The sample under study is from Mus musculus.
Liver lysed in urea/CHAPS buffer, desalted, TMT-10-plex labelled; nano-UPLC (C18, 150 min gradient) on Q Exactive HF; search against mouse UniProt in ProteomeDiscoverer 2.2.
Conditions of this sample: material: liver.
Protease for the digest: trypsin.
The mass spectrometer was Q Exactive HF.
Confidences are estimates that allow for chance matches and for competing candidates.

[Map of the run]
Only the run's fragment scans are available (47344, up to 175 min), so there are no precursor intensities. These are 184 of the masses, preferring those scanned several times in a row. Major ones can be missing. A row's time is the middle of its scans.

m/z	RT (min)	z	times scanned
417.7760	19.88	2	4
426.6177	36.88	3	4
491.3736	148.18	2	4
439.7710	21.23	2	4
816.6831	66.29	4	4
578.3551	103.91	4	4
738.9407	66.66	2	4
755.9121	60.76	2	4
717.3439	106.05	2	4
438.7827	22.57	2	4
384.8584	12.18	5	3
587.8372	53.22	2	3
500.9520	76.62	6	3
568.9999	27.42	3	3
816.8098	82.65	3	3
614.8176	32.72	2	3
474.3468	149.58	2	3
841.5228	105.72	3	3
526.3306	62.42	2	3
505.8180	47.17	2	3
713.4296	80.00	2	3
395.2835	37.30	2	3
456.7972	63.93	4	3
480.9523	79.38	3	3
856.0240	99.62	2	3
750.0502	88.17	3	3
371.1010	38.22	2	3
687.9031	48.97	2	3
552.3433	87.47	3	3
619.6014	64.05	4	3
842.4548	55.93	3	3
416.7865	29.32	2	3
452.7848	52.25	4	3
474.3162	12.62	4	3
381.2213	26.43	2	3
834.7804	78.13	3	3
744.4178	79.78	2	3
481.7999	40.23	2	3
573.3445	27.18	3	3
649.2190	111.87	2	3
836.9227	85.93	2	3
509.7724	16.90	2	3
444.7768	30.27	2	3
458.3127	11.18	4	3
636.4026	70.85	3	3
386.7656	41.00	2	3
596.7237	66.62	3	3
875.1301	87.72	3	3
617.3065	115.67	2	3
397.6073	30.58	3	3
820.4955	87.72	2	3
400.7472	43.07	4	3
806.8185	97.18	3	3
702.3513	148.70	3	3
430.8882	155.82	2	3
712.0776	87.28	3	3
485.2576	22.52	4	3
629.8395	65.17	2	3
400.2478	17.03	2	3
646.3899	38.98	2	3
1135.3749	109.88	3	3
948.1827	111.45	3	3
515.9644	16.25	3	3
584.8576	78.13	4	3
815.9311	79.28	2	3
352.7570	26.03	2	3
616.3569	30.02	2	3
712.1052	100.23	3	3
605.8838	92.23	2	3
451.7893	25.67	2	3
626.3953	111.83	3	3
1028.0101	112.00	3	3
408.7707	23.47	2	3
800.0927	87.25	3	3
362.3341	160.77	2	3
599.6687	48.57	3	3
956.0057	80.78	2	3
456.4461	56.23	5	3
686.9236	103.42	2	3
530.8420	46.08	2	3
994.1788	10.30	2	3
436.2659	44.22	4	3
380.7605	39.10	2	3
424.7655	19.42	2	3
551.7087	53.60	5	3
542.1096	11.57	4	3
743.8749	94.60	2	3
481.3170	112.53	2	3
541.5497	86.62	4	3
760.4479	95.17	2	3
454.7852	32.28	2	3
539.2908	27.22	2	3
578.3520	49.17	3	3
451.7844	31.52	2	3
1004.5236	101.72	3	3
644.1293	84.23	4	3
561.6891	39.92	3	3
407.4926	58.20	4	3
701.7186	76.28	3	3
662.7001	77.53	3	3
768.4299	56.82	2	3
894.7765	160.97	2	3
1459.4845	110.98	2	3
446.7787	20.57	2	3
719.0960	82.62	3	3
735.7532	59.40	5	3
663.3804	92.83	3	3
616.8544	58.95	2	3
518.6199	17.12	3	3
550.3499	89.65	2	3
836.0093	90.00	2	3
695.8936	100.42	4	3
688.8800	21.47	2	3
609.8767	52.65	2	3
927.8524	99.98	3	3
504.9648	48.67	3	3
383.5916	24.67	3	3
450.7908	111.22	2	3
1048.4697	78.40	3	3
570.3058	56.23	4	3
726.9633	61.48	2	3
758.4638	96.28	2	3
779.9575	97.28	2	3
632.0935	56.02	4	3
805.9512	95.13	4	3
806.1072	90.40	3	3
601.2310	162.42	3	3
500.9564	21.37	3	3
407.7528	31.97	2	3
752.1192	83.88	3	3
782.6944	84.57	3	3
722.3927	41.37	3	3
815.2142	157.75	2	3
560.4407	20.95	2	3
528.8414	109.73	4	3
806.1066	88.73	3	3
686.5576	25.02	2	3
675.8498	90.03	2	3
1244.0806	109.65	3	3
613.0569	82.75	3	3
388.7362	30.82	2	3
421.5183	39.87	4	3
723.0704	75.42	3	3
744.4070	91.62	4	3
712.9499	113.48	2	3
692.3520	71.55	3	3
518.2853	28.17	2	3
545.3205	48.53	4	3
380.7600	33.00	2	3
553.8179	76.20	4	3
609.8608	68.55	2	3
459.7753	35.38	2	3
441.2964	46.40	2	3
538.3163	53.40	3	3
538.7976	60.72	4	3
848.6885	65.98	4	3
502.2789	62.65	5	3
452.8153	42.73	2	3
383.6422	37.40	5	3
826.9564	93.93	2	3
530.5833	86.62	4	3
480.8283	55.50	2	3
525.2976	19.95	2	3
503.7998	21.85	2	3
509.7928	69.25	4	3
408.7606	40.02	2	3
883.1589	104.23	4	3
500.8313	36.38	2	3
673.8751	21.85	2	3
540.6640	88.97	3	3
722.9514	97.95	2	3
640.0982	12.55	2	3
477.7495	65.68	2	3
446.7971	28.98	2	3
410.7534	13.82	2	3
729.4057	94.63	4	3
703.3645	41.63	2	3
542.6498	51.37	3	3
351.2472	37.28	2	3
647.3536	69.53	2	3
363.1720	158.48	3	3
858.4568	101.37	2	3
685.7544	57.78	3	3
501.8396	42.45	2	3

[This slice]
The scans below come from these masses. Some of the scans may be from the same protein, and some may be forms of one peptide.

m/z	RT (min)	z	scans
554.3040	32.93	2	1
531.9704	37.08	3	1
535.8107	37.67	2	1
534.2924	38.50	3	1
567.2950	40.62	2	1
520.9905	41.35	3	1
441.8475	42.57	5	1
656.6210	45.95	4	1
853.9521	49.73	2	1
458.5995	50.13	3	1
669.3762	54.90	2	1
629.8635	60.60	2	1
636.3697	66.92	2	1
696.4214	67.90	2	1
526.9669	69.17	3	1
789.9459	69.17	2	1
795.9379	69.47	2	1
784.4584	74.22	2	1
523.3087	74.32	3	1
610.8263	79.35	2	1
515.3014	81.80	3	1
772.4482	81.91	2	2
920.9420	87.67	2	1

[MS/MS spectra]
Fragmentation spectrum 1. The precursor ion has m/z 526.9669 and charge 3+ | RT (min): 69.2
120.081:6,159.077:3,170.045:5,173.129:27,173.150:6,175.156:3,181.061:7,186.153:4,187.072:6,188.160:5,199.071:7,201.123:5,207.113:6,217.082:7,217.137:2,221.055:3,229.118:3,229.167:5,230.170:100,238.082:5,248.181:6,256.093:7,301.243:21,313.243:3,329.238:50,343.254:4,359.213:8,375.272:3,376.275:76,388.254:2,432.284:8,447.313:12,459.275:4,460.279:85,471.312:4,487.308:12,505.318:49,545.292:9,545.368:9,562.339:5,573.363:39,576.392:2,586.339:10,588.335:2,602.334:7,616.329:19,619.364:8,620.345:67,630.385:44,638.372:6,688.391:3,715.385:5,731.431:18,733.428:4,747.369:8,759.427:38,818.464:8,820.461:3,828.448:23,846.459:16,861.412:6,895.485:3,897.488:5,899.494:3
Ion assignments: 376.275 = y1, 505.318 = y2, 620.345 = y3, 733.428 = y4, 820.461 = y5, 329.238 = b1, 460.279 = b2, 573.363 = b3, 630.385 = b4, 759.427 = b5, 846.459 = b6, 487.308 = y2-H2O, 602.334 = y3-H2O, 828.448 = b6-H2O, 301.243 = a1, 432.284 = a2, 545.368 = a3, 731.431 = a5, 818.464 = a6, 159.077 = GE-CO internal, 173.129 = SI-CO internal, 187.072 = GE internal, 199.071 = ES-H2O internal, 201.123 = SI internal, 217.082 = ES internal, 229.118 = ID internal, 230.170 = cleaved tag
Top hit: [TMT6plex]-VMIGESIDEK[TMT6plex]
Estimated probability: 0.99

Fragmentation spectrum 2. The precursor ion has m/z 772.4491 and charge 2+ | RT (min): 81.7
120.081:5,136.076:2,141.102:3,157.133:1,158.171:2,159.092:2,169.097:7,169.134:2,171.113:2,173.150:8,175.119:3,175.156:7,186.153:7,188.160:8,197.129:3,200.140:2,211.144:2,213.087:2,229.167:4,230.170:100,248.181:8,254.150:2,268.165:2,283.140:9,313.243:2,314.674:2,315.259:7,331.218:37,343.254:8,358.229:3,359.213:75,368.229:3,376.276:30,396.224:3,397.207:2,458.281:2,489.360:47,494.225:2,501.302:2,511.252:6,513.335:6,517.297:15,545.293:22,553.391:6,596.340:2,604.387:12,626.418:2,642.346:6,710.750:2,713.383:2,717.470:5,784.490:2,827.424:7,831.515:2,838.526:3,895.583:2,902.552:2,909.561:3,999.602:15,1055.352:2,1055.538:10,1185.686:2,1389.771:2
Ion assignments: 376.276 = y1, 489.360 = y2, 604.387 = y3, 717.470 = y4, 831.515 = y5, 902.552 = y6, 999.602 = y7, 1185.686 = y8, 359.213 = b1, 545.293 = b2, 642.346 = b3, 713.383 = b4, 827.424 = b5, 1055.538 = b7, 331.218 = a1, 517.297 = a2, 141.102 = PA-CO internal, 169.097 = PA internal, 283.140 = PAN internal, 396.224 = PANL internal, 511.252 = PANLD internal, 159.092 = imm W, 230.170 = cleaved tag
Top hit: [TMT6plex]-EWPANLDLK[TMT6plex]
Estimated probability: 0.99

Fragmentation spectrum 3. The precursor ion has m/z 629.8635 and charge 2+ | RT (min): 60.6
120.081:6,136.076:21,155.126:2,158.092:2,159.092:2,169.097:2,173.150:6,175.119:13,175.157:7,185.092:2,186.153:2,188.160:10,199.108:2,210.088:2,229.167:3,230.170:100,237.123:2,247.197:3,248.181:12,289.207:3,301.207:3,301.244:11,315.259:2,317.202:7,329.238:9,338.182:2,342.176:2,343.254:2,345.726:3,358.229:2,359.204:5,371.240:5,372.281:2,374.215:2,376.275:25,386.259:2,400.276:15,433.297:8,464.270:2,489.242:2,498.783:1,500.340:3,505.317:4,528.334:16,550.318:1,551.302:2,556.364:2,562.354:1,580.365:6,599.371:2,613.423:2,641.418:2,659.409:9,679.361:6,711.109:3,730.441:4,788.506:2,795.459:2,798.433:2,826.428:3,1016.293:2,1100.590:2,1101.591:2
Ion assignments: 376.275 = y1, 433.297 = y2, 580.365 = y3, 795.459 = y5, 317.202 = b1, 464.270 = b2, 551.302 = b3, 679.361 = b4, 826.428 = b5, 289.207 = a1, 798.433 = a5, 120.081 = imm F, 230.170 = cleaved tag
Top hit: [TMT6plex]-SFSQFGK[TMT6plex]
Estimated probability: 0.99
Probable co-eluting peptide: [TMT6plex]-VAQAPWK[TMT6plex], charge 2, m/z 629.39; its peaks: 400.276 = b2, 528.334 = b3, 562.354 = y2, 599.371 = b4, 659.409 = y3, 730.441 = y4

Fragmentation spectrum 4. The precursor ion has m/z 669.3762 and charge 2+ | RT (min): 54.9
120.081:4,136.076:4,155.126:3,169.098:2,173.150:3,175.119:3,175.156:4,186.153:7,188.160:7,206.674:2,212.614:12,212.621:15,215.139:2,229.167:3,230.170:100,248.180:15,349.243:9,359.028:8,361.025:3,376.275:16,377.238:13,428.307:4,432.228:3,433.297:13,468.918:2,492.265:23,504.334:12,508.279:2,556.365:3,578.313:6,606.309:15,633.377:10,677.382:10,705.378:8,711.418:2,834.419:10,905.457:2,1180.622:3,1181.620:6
Ion assignments: 376.275 = y1, 433.297 = y2, 504.334 = y3, 633.377 = y4, 377.238 = b1, 492.265 = b2, 606.309 = b3, 705.378 = b4, 834.419 = b5, 905.457 = b6, 349.243 = a1, 578.313 = a3, 677.382 = a4, 120.081 = imm F, 230.170 = cleaved tag
Top hit: [TMT6plex]-FN[Deamidated]NVEAGK[TMT6plex]
Estimated probability: 0.98

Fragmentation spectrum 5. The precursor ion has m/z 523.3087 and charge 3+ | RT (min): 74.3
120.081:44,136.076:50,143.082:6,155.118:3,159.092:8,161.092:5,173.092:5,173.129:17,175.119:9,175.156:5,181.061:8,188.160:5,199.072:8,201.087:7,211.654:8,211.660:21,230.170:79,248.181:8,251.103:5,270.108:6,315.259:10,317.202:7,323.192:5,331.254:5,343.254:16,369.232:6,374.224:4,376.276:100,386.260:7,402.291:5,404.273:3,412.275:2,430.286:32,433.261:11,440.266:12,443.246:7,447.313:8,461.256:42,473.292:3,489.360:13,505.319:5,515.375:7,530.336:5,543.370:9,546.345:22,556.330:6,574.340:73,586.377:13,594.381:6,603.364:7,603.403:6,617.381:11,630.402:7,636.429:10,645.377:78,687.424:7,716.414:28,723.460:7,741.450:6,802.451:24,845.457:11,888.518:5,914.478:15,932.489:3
Ion assignments: 376.276 = y1, 636.429 = y3, 723.460 = y4, 317.202 = b1, 374.224 = b2, 461.256 = b3, 574.340 = b4, 645.377 = b5, 716.414 = b6, 845.457 = b7, 932.489 = b8, 443.246 = b3-H2O, 556.330 = b4-H2O, 914.478 = b8-H2O, 433.261 = a3, 546.345 = a4, 617.381 = a5, 143.082 = AA internal, 173.092 = AE-CO internal, 201.087 = AE internal, 120.081 = imm F, 230.170 = cleaved tag
Top hit: [TMT6plex]-SGSLAAESIFK[TMT6plex]
Estimated probability: 0.95

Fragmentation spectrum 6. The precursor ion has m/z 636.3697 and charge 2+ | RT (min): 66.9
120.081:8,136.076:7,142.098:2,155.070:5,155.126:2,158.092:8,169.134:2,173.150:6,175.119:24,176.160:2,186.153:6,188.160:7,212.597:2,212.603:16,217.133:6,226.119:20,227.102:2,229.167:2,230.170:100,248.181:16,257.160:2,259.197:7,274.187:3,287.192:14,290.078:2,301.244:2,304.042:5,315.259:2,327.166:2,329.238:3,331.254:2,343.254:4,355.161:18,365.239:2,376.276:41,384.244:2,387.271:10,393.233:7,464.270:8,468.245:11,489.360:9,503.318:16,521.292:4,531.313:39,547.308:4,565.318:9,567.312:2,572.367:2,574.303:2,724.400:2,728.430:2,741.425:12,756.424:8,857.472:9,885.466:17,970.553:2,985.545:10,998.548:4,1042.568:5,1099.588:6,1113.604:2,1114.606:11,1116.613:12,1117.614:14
Ion assignments: 175.119 = y1, 274.187 = y2, 387.271 = y3, 741.425 = y6, 985.545 = y8, 287.192 = b1, 384.244 = b2, 531.313 = b3, 756.424 = b5, 885.466 = b6, 998.548 = b7, 158.092 = y1-NH3, 257.160 = y2-NH3, 724.400 = y6-NH3, 259.197 = a1, 503.318 = a3, 728.430 = a5, 857.472 = a6, 970.553 = a7, 355.161 = PQE internal, 468.245 = PQEL internal, 567.312 = PQELV internal, 120.081 = imm F, 230.170 = cleaved tag
Top hit: [TMT6plex]-GPFPQELVR
Estimated probability: 0.99

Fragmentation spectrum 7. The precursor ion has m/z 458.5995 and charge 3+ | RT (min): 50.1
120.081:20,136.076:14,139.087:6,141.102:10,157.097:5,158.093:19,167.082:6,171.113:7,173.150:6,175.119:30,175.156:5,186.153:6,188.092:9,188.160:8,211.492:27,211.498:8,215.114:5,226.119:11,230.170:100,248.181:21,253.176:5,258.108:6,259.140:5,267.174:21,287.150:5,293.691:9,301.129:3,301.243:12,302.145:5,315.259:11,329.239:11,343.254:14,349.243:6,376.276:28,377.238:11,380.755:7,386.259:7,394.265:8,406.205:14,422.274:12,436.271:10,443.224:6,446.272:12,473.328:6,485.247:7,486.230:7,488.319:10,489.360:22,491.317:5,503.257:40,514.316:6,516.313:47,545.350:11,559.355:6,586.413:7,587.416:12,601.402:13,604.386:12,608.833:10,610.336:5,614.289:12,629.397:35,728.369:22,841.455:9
Ion assignments: 175.119 = y1, 406.205 = y4, 503.257 = y5, 728.369 = y7, 841.455 = y8, 377.238 = b1, 267.174 = b2 2+, 436.271 = b5 2+, 158.093 = y1-NH3, 215.114 = y2-NH3, 302.145 = y3-NH3, 485.247 = y5-H2O, 486.230 = y5-NH3, 614.289 = y6-NH3, 516.313 = b2-NH3, 629.397 = b3-NH3, 349.243 = a1, 120.081 = imm F, 230.170 = cleaved tag
Top hit: [TMT6plex]-FRLPQPSSGR
Estimated probability: 0.99

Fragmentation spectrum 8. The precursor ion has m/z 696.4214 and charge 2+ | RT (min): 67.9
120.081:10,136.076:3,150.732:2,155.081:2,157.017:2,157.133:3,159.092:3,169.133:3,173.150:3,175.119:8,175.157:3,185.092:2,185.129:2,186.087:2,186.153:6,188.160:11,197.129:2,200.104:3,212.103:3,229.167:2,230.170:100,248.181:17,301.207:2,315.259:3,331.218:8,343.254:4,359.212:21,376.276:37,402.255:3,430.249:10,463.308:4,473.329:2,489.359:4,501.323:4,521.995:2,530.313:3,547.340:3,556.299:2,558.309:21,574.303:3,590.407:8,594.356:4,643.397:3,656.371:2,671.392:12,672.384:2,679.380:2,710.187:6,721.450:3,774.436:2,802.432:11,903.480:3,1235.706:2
Ion assignments: 376.276 = y1, 489.359 = y2, 590.407 = y3, 721.450 = y4, 359.212 = b1, 430.249 = b2, 558.309 = b3, 671.392 = b4, 802.432 = b5, 903.480 = b6, 331.218 = a1, 402.255 = a2, 530.313 = a3, 643.397 = a4, 774.436 = a5, 230.170 = cleaved tag
Top hit: [TMT6plex]-EAQLMTLK[TMT6plex]
Estimated probability: 0.99

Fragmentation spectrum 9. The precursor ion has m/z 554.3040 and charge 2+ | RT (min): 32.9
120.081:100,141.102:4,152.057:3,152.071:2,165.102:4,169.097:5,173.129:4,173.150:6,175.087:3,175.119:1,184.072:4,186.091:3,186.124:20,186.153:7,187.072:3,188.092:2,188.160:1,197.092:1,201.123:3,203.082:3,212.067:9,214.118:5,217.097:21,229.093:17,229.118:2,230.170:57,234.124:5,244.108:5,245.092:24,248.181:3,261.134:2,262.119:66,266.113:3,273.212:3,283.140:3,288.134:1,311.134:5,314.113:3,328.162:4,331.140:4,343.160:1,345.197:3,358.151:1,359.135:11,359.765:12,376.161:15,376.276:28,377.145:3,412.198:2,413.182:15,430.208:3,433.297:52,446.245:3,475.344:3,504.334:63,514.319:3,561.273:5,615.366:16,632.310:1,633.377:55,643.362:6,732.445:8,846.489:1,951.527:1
Against scan 4, the neutral mass is about 230.14 Da lighter. The peaks in common include scan 4's y1, y2, y3 and y4. Shifted by that mass: scan 4's b2 to 262.119, b3 to 376.161.
Ion assignments: 376.276 = y1, 433.297 = y2, 504.334 = y3, 633.377 = y4, 732.445 = y5, 846.489 = y6, 262.119 = b2, 376.161 = b3, 615.366 = y4-H2O, 244.108 = b2-H2O, 245.092 = b2-NH3, 358.151 = b3-H2O, 359.135 = b3-NH3, 234.124 = a2, 186.124 = NV-CO internal, 201.123 = VE-CO internal, 214.118 = NV internal, 229.093 = NN internal, 229.118 = VE internal, 328.162 = NNV internal, 343.160 = NVE internal, 120.081 = imm F, 230.170 = cleaved tag
Top hit: FNNVEAGK[TMT6plex]
Estimated probability: 0.99

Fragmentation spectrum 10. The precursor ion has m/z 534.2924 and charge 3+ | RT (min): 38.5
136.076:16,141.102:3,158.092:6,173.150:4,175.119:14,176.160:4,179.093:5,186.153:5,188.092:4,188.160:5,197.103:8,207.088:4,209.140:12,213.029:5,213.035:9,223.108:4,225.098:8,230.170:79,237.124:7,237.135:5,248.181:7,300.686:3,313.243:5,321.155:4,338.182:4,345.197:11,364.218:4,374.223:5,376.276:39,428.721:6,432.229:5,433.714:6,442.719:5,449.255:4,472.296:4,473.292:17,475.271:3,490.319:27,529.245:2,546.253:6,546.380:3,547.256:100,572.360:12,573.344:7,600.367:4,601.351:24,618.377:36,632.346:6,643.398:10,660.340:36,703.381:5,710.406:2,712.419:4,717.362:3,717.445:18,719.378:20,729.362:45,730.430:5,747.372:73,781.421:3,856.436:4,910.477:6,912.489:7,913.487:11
Ion assignments: 376.276 = y1, 490.319 = y2, 618.377 = y3, 717.445 = y4, 345.197 = b1, 432.229 = b2, 547.256 = b3, 660.340 = b4, 747.372 = b5, 442.719 = b6 2+, 473.292 = y2-NH3, 600.367 = y3-H2O, 601.351 = y3-NH3, 529.245 = b3-H2O, 729.362 = b5-H2O, 433.714 = b6-H2O 2+, 632.346 = a4, 719.378 = a5, 197.103 = SH-CO internal, 207.088 = SH-H2O internal, 209.140 = HV-CO internal, 225.098 = SH internal, 237.135 = HV internal, 338.182 = LSH internal, 230.170 = cleaved tag
Top hit: [TMT6plex]-DSDLSHVQNK[TMT6plex]
Estimated probability: 0.99

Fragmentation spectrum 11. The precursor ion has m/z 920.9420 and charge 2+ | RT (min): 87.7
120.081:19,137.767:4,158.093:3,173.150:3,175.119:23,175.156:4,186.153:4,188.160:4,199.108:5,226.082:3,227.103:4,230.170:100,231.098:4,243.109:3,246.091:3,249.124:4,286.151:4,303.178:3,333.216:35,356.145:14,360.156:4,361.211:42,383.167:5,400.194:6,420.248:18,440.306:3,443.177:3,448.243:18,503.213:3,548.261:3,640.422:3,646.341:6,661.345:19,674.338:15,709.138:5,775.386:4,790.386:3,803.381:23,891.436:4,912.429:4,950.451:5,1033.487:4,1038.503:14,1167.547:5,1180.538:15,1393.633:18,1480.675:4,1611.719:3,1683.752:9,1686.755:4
Ion assignments: 175.119 = y1, 303.178 = y2, 548.261 = y4, 661.345 = y5, 790.386 = y6, 891.436 = y7, 1038.503 = y8, 1167.547 = y9, 1393.633 = y11, 1480.675 = y12, 361.211 = b1, 448.243 = b2, 674.338 = b4, 803.381 = b5, 950.451 = b6, 1180.538 = b8, 158.093 = y1-NH3, 286.151 = y2-NH3, 400.194 = y3-NH3, 1033.487 = b7-H2O, 333.216 = a1, 420.248 = a2, 646.341 = a4, 775.386 = a5, 912.429 = precursor-NH3 2+, 199.108 = PE-CO internal, 227.103 = PE internal, 231.098 = TE internal, 243.109 = NQ internal, 246.091 = MN internal, 249.124 = FT internal, 356.145 = PEE internal, 443.177 = SPEE internal, 503.213 = PEEF internal, 120.081 = imm F, 230.170 = cleaved tag
Top hit: [TMT6plex]-MSPEEFTEIMNQR
Estimated probability: 0.99

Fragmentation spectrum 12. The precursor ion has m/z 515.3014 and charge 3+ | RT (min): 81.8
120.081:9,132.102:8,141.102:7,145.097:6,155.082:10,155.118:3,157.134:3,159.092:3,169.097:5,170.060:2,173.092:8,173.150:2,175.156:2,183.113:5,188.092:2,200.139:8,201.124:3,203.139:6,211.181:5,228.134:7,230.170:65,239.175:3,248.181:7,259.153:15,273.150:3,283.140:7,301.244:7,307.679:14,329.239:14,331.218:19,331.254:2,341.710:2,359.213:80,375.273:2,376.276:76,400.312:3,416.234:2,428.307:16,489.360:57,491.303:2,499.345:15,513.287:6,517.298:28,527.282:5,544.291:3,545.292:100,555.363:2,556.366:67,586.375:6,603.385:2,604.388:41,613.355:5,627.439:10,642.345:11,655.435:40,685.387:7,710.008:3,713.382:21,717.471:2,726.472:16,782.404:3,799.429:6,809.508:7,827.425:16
The same neutral mass as scan 2, at another charge and at about the same time. Recurring here: that scan's b2, b3, b4, b5, y1, y2, y3 and y4.
Ion assignments: 376.276 = y1, 489.360 = y2, 604.388 = y3, 717.471 = y4, 359.213 = b1, 545.292 = b2, 642.345 = b3, 713.382 = b4, 827.425 = b5, 586.375 = y3-H2O, 491.303 = y7-H2O 2+, 527.282 = b2-H2O, 331.218 = a1, 517.298 = a2, 685.387 = a4, 799.429 = a5, 141.102 = PA-CO internal, 169.097 = PA internal, 200.139 = NL-CO internal, 228.134 = NL internal, 283.140 = PAN internal, 159.092 = imm W, 230.170 = cleaved tag
Top hit: [TMT6plex]-EWPANLDLK[TMT6plex]
Estimated probability: 0.99

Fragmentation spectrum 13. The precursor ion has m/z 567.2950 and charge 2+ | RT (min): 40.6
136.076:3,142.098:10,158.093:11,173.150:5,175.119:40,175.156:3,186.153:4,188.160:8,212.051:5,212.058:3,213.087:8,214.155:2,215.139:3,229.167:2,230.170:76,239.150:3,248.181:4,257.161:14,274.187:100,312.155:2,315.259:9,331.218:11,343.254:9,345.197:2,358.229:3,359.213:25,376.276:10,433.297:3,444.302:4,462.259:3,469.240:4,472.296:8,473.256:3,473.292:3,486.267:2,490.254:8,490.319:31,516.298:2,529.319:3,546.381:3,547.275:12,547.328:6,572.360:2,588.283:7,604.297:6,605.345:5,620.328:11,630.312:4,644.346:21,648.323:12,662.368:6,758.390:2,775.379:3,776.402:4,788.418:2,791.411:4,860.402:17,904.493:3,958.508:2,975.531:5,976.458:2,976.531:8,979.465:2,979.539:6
Ion assignments: 175.119 = y1, 274.187 = y2, 486.267 = y4, 775.379 = y7, 359.213 = b1, 490.254 = b2, 547.275 = b3, 648.323 = b4, 860.402 = b6, 158.093 = y1-NH3, 257.161 = y2-NH3, 469.240 = y4-NH3, 630.312 = b4-H2O, 331.218 = a1, 462.259 = a2, 620.328 = a4, 213.087 = PD internal, 312.155 = PDV internal, 230.170 = cleaved tag
Top hit: [TMT6plex]-EMGTPDVR
Estimated probability: 0.99

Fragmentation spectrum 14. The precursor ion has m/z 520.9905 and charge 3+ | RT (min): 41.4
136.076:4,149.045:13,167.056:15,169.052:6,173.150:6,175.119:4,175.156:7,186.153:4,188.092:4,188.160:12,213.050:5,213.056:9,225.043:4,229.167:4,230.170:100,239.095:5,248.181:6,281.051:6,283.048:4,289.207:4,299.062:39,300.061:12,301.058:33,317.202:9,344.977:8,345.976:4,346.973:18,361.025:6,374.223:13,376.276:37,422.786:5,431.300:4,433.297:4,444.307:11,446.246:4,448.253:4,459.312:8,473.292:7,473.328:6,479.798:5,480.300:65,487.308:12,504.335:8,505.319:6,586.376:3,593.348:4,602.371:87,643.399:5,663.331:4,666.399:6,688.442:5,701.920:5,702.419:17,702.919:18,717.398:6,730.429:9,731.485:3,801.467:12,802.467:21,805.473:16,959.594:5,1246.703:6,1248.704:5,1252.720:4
Ion assignments: 376.276 = y1, 505.319 = y2, 602.371 = y3, 717.398 = y4, 317.202 = b1, 374.223 = b2, 487.308 = b3, 422.786 = b4 2+, 959.594 = b5, 480.300 = b5 2+, 593.348 = b7 2+, 289.207 = a1, 459.312 = a3, 586.376 = LK[TMT6plex]D internal, 643.399 = GLK[TMT6plex]D internal, 230.170 = cleaved tag
Top hit: [TMT6plex]-SGLK[TMT6plex]DPEK[TMT6plex]
Estimated probability: 0.99

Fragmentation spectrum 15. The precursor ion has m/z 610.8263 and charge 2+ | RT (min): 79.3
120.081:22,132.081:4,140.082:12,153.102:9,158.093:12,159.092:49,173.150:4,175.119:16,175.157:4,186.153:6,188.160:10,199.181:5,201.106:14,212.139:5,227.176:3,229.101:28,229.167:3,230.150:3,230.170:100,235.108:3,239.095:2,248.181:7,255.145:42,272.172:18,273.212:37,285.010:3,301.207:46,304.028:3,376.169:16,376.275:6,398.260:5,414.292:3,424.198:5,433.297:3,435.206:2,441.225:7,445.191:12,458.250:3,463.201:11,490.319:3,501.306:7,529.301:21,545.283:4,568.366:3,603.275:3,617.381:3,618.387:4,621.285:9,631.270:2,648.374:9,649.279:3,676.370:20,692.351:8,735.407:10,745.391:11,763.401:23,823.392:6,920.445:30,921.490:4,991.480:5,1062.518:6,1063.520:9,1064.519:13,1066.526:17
Ion assignments: 175.119 = y1, 272.172 = y2, 458.250 = y3, 545.283 = y4, 692.351 = y5, 823.392 = y6, 920.445 = y7, 301.207 = b1, 398.260 = b2, 529.301 = b3, 676.370 = b4, 763.401 = b5, 158.093 = y1-NH3, 255.145 = y2-NH3, 441.225 = y3-NH3, 745.391 = b5-H2O, 273.212 = a1, 501.306 = a3, 648.374 = a4, 735.407 = a5, 201.106 = PM-CO internal, 229.101 = PM internal, 235.108 = FS internal, 376.169 = PMF internal, 463.201 = PMFS internal, 649.279 = PMFSW internal, 120.081 = imm F, 159.092 = imm W, 230.170 = cleaved tag
Top hit: [TMT6plex]-APMFSWPR
Estimated probability: 0.99

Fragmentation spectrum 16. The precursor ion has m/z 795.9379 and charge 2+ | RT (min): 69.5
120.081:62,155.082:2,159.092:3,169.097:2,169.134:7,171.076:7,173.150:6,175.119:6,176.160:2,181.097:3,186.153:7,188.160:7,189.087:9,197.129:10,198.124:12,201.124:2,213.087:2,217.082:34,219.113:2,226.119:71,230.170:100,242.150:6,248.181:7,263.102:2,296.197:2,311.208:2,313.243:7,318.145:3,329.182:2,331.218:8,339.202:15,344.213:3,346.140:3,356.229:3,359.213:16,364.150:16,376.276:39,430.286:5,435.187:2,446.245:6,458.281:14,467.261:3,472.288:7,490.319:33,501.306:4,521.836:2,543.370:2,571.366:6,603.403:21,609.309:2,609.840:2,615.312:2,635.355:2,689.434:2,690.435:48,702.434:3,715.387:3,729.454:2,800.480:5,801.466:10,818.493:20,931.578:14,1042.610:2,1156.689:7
Ion assignments: 376.276 = y1, 490.319 = y2, 603.403 = y3, 690.435 = y4, 818.493 = y5, 931.578 = y6, 1156.689 = y8, 217.082 = b2, 364.150 = b3, 435.187 = b4, 800.480 = y5-H2O, 801.466 = y5-NH3, 1042.610 = y7-NH3, 346.140 = b3-H2O, 189.087 = a2, 169.097 = AP internal, 198.124 = PQ-CO internal, 201.124 = SL internal, 219.113 = FA internal, 226.119 = PQ internal, 242.150 = QL internal, 263.102 = DF internal, 329.182 = LQS internal, 339.202 = PQL internal, 467.261 = PQLQ internal, 120.081 = imm F, 230.170 = cleaved tag
Top hit: TDFAPQLQSLNK[TMT6plex]
Estimated probability: 0.99

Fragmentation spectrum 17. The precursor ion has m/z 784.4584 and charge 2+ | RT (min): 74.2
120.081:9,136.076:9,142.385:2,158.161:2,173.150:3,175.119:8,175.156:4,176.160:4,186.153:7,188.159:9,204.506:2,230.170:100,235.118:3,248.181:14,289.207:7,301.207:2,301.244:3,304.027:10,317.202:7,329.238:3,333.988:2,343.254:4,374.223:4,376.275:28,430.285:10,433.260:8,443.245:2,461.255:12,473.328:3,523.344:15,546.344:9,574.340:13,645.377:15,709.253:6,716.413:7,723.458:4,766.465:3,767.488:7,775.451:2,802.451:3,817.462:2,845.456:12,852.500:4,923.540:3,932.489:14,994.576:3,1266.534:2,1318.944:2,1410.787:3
The same neutral mass as scan 5, at another charge and at about the same time. The peaks in common include scan 5's b3, b4, b5, b6, b7, b8, y1 and y4.
Ion assignments: 376.275 = y1, 523.344 = y2, 723.458 = y4, 852.500 = y5, 923.540 = y6, 994.576 = y7, 317.202 = b1, 374.223 = b2, 461.255 = b3, 574.340 = b4, 645.377 = b5, 716.413 = b6, 845.456 = b7, 932.489 = b8, 443.245 = b3-H2O, 289.207 = a1, 433.260 = a3, 546.344 = a4, 817.462 = a7, 775.451 = precursor-H2O 2+, 120.081 = imm F, 230.170 = cleaved tag
Top hit: [TMT6plex]-SGSLAAESIFK[TMT6plex]
Estimated probability: 0.99

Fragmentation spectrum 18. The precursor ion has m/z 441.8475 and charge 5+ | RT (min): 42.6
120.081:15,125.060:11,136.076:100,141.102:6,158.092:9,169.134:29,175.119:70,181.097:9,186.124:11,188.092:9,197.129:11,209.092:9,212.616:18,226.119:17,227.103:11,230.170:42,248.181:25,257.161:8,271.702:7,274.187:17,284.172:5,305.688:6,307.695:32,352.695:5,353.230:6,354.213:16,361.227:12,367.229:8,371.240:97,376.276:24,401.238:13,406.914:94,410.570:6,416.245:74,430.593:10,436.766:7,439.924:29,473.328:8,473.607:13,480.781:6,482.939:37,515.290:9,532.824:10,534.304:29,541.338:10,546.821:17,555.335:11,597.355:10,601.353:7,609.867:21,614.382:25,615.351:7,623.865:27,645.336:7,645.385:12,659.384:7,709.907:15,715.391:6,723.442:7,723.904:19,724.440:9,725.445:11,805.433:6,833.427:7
Ion assignments: 175.119 = y1, 274.187 = y2, 371.240 = y3, 186.124 = y3 2+, 534.304 = y4, 614.382 = b3, 307.695 = b3 2+, 555.335 = b7 2+, 623.865 = b8 2+, 416.245 = b8 3+, 659.384 = b9 2+, 439.924 = b9 3+, 723.904 = b10 2+, 482.939 = b10 3+, 515.290 = b11 3+, 158.092 = y1-NH3, 257.161 = y2-NH3, 353.230 = y3-H2O, 354.213 = y3-NH3, 645.336 = y5-NH3, 597.355 = b3-NH3, 546.821 = b7-NH3 2+, 615.351 = b8-NH3 2+, 715.391 = b10-NH3 2+, 169.134 = PV-CO internal, 197.129 = PV internal, 209.092 = EP-H2O internal, 226.119 = PQ internal, 227.103 = EP internal, 136.076 = imm Y, 230.170 = cleaved tag
Top hit: [TMT6plex]-RLDERPIHAEPQYPVR
Estimated probability: 0.99

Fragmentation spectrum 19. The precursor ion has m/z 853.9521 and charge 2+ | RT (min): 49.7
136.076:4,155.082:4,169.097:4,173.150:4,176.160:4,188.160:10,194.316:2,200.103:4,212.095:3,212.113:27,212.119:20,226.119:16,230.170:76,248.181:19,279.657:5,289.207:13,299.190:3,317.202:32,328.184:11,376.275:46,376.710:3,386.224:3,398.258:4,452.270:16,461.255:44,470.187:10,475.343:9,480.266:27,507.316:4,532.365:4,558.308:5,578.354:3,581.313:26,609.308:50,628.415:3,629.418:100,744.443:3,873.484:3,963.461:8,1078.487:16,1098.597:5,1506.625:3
Ion assignments: 376.275 = y1, 475.343 = y2, 532.365 = y3, 629.418 = y4, 744.443 = y5, 873.484 = y6, 1098.597 = y8, 317.202 = b1, 480.266 = b2, 609.308 = b3, 963.461 = b6, 1078.487 = b7, 289.207 = a1, 452.270 = a2, 581.313 = a3, 155.082 = PG internal, 226.119 = PQ internal, 470.187 = PQED internal, 136.076 = imm Y, 230.170 = cleaved tag
Top hit: [TMT6plex]-SYEPQEDPGVK[TMT6plex]
Estimated probability: 0.99

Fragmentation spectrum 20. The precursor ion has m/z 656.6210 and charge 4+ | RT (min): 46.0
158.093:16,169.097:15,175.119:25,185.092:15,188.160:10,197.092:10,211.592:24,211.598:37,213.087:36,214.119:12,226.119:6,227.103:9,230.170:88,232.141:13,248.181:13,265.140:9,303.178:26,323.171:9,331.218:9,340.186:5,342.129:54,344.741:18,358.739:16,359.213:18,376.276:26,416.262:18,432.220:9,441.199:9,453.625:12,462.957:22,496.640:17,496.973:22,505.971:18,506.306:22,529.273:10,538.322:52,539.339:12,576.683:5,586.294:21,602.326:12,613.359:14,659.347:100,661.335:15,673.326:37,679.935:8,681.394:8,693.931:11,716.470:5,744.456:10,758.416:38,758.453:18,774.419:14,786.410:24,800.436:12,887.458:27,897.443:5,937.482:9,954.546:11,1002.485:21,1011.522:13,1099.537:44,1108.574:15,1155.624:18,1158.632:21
Ion assignments: 175.119 = y1, 232.141 = y2, 303.178 = y3, 432.220 = y4, 529.273 = y5, 265.140 = y5 2+, 586.294 = y6, 673.326 = y7, 786.410 = y8, 1011.522 = y10, 1108.574 = y11, 716.470 = b2, 358.739 = b2 2+, 693.931 = b6 2+, 462.957 = b6 3+, 758.453 = b7 2+, 505.971 = b7 3+, 538.322 = b8 3+, 613.359 = b10 3+, 158.093 = y1-NH3, 897.443 = y9-NH3, 323.171 = PPQ internal, 800.436 = PSK[TMT6plex]EE internal, 230.170 = cleaved tag, 506.306 = b7 3+ 13C
Top hit: [TMT6plex]-K[TMT6plex]EPSK[TMT6plex]EEPPQLSGPEAGR
Estimated probability: 0.98

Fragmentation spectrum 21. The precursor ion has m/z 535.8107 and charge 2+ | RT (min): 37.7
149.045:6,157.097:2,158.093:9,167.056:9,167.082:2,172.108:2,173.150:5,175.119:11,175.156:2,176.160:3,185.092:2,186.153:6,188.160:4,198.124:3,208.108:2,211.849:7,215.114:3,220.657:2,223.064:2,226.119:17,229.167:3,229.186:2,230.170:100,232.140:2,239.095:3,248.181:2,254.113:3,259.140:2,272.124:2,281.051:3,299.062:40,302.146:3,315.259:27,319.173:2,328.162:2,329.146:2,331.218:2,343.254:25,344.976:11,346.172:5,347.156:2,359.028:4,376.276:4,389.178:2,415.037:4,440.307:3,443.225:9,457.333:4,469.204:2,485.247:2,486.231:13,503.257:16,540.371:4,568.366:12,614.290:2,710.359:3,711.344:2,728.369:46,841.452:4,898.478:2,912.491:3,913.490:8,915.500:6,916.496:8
Relative to scan 7, this peptide measures about 303.17 Da lighter. Recurring here: that scan's y1, y5 and y7.
Ion assignments: 175.119 = y1, 232.140 = y2, 319.173 = y3, 503.257 = y5, 728.369 = y7, 343.254 = b1, 440.307 = b2, 568.366 = b3, 158.093 = y1-NH3, 215.114 = y2-NH3, 302.146 = y3-NH3, 389.178 = y4-NH3, 485.247 = y5-H2O, 486.231 = y5-NH3, 614.290 = y6-NH3, 710.359 = y7-H2O, 711.344 = y7-NH3, 315.259 = a1, 540.371 = a3, 254.113 = PSS-H2O internal, 272.124 = PSS internal, 329.146 = PSSG internal, 230.170 = cleaved tag
Top hit: [TMT6plex]-LPQPSSGR
Estimated probability: 0.99

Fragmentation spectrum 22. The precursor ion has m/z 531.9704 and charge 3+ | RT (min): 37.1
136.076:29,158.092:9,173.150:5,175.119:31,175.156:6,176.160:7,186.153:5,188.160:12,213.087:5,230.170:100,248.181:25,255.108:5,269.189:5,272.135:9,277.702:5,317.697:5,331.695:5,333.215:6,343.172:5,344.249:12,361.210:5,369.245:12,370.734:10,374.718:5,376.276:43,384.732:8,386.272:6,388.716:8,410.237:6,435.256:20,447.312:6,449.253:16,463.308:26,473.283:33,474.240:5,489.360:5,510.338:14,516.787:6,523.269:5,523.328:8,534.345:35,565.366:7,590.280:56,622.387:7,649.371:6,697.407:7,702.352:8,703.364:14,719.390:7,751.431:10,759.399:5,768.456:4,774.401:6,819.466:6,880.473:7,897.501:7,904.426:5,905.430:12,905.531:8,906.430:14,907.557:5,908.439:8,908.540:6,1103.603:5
Ion assignments: 376.276 = y1, 463.308 = y2, 534.345 = y3, 697.407 = y4, 386.272 = b1, 768.456 = b5, 384.732 = b5 2+, 897.501 = b6, 449.253 = b6 2+, 565.366 = b3-NH3, 622.387 = b4-NH3, 751.431 = b5-NH3, 880.473 = b6-NH3, 136.076 = imm Y, 230.170 = cleaved tag
Top hit: [TMT6plex]-RPVGEEYASK[TMT6plex]
Estimated probability: 0.99

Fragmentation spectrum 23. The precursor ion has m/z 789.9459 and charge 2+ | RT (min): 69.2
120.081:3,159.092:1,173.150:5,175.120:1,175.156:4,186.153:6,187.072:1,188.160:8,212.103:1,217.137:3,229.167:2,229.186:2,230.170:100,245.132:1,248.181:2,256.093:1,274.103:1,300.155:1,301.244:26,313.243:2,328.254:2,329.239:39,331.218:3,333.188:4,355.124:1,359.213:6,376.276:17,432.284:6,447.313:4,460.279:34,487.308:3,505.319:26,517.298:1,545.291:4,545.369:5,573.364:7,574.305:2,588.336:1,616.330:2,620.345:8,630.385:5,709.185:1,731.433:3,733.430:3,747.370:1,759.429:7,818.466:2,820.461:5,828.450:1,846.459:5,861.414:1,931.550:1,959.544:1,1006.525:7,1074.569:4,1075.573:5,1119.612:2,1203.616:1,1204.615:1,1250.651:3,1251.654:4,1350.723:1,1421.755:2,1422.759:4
The same neutral mass as scan 1, at another charge and at about the same time. The peaks in common include that scan's b4, b5, b6, y1, y2, y3, y4 and y5.
Ion assignments: 376.276 = y1, 505.319 = y2, 620.345 = y3, 733.430 = y4, 820.461 = y5, 1006.525 = y7, 1119.612 = y8, 1250.651 = y9, 329.239 = b1, 460.279 = b2, 573.364 = b3, 630.385 = b4, 759.429 = b5, 846.459 = b6, 959.544 = b7, 1074.569 = b8, 1203.616 = b9, 487.308 = y2-H2O, 828.450 = b6-H2O, 301.244 = a1, 432.284 = a2, 545.369 = a3, 731.433 = a5, 818.466 = a6, 931.550 = a7, 187.072 = GE internal, 217.137 = MI-CO internal, 245.132 = MI internal, 256.093 = GES-H2O internal, 274.103 = GES internal, 300.155 = IGE internal, 230.170 = cleaved tag, 1075.573 = b8 13C, 1204.615 = b9 13C, 1251.654 = y9 13C
Top hit: [TMT6plex]-VMIGESIDEK[TMT6plex]
Estimated probability: 0.99

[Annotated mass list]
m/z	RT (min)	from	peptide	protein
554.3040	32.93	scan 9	FNNVEAGK[TMT6plex]	Hmgcs2
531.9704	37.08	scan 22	[TMT6plex]-RPVGEEYASK[TMT6plex]	Hdhd3
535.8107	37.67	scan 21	[TMT6plex]-LPQPSSGR	Ndufv3
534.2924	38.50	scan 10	[TMT6plex]-DSDLSHVQNK[TMT6plex]	Syncrip
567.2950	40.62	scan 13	[TMT6plex]-EMGTPDVR	Rpl31
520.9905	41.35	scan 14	[TMT6plex]-SGLK[TMT6plex]DPEK[TMT6plex]	Bdh1
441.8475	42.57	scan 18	[TMT6plex]-RLDERPIHAEPQYPVR	Cdh2
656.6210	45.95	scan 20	[TMT6plex]-K[TMT6plex]EPSK[TMT6plex]EEPPQLSGPEAGR	Prrc2a
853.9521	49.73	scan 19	[TMT6plex]-SYEPQEDPGVK[TMT6plex]	Taldo1
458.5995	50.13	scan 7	[TMT6plex]-FRLPQPSSGR	Ndufv3
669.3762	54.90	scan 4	[TMT6plex]-FN[Deamidated]NVEAGK[TMT6plex]	Hmgcs2
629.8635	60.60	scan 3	[TMT6plex]-SFSQFGK[TMT6plex]	Syncrip
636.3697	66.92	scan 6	[TMT6plex]-GPFPQELVR	Cdh2
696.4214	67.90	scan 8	[TMT6plex]-EAQLMTLK[TMT6plex]	Gpd2
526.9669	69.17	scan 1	[TMT6plex]-VMIGESIDEK[TMT6plex]	Cps1
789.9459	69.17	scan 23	[TMT6plex]-VMIGESIDEK[TMT6plex]	Cps1
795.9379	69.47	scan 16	TDFAPQLQSLNK[TMT6plex]	Bphl
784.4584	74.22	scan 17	[TMT6plex]-SGSLAAESIFK[TMT6plex]	Etfdh
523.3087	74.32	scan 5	[TMT6plex]-SGSLAAESIFK[TMT6plex]	Etfdh
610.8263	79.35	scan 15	[TMT6plex]-APMFSWPR	Cps1
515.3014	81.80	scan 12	[TMT6plex]-EWPANLDLK[TMT6plex]	Cps1
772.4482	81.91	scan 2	[TMT6plex]-EWPANLDLK[TMT6plex]	Cps1
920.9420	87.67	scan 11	[TMT6plex]-MSPEEFTEIMNQR	Hmgcs2

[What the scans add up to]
- Scans 1, 2, 12, 15 and 23: 3 peptides of Carbamoyl-phosphate synthase [ammonia], mitochondrial (Cps1, Q8C196). These scans cover residues 832-840, 1282-1291 and 1310-1317 of its 1500 residues.
- Scans 3 and 10: 2 peptides of Heterogeneous nuclear ribonucleoprotein Q (Syncrip, Q7TMK9). These scans cover residues 82-91 and 357-363 of its 623 residues.
- Scans 4, 9 and 11: 2 peptides of Hydroxymethylglutaryl-CoA synthase, mitochondrial (Hmgcs2, P54869). These scans cover residues 76-83 and 455-467 of its 508 residues.
- Scans 6 and 18: 2 peptides of Cadherin-2 (Cdh2, P15116). These scans cover residues 174-182 and 808-823 of its 906 residues.
- Scans 7 and 21: 2 peptides of NADH:ubiquinone oxidoreductase core subunit V3 (Ndufv3, Q3U422). These scans cover residues 454-463 of its 468 residues.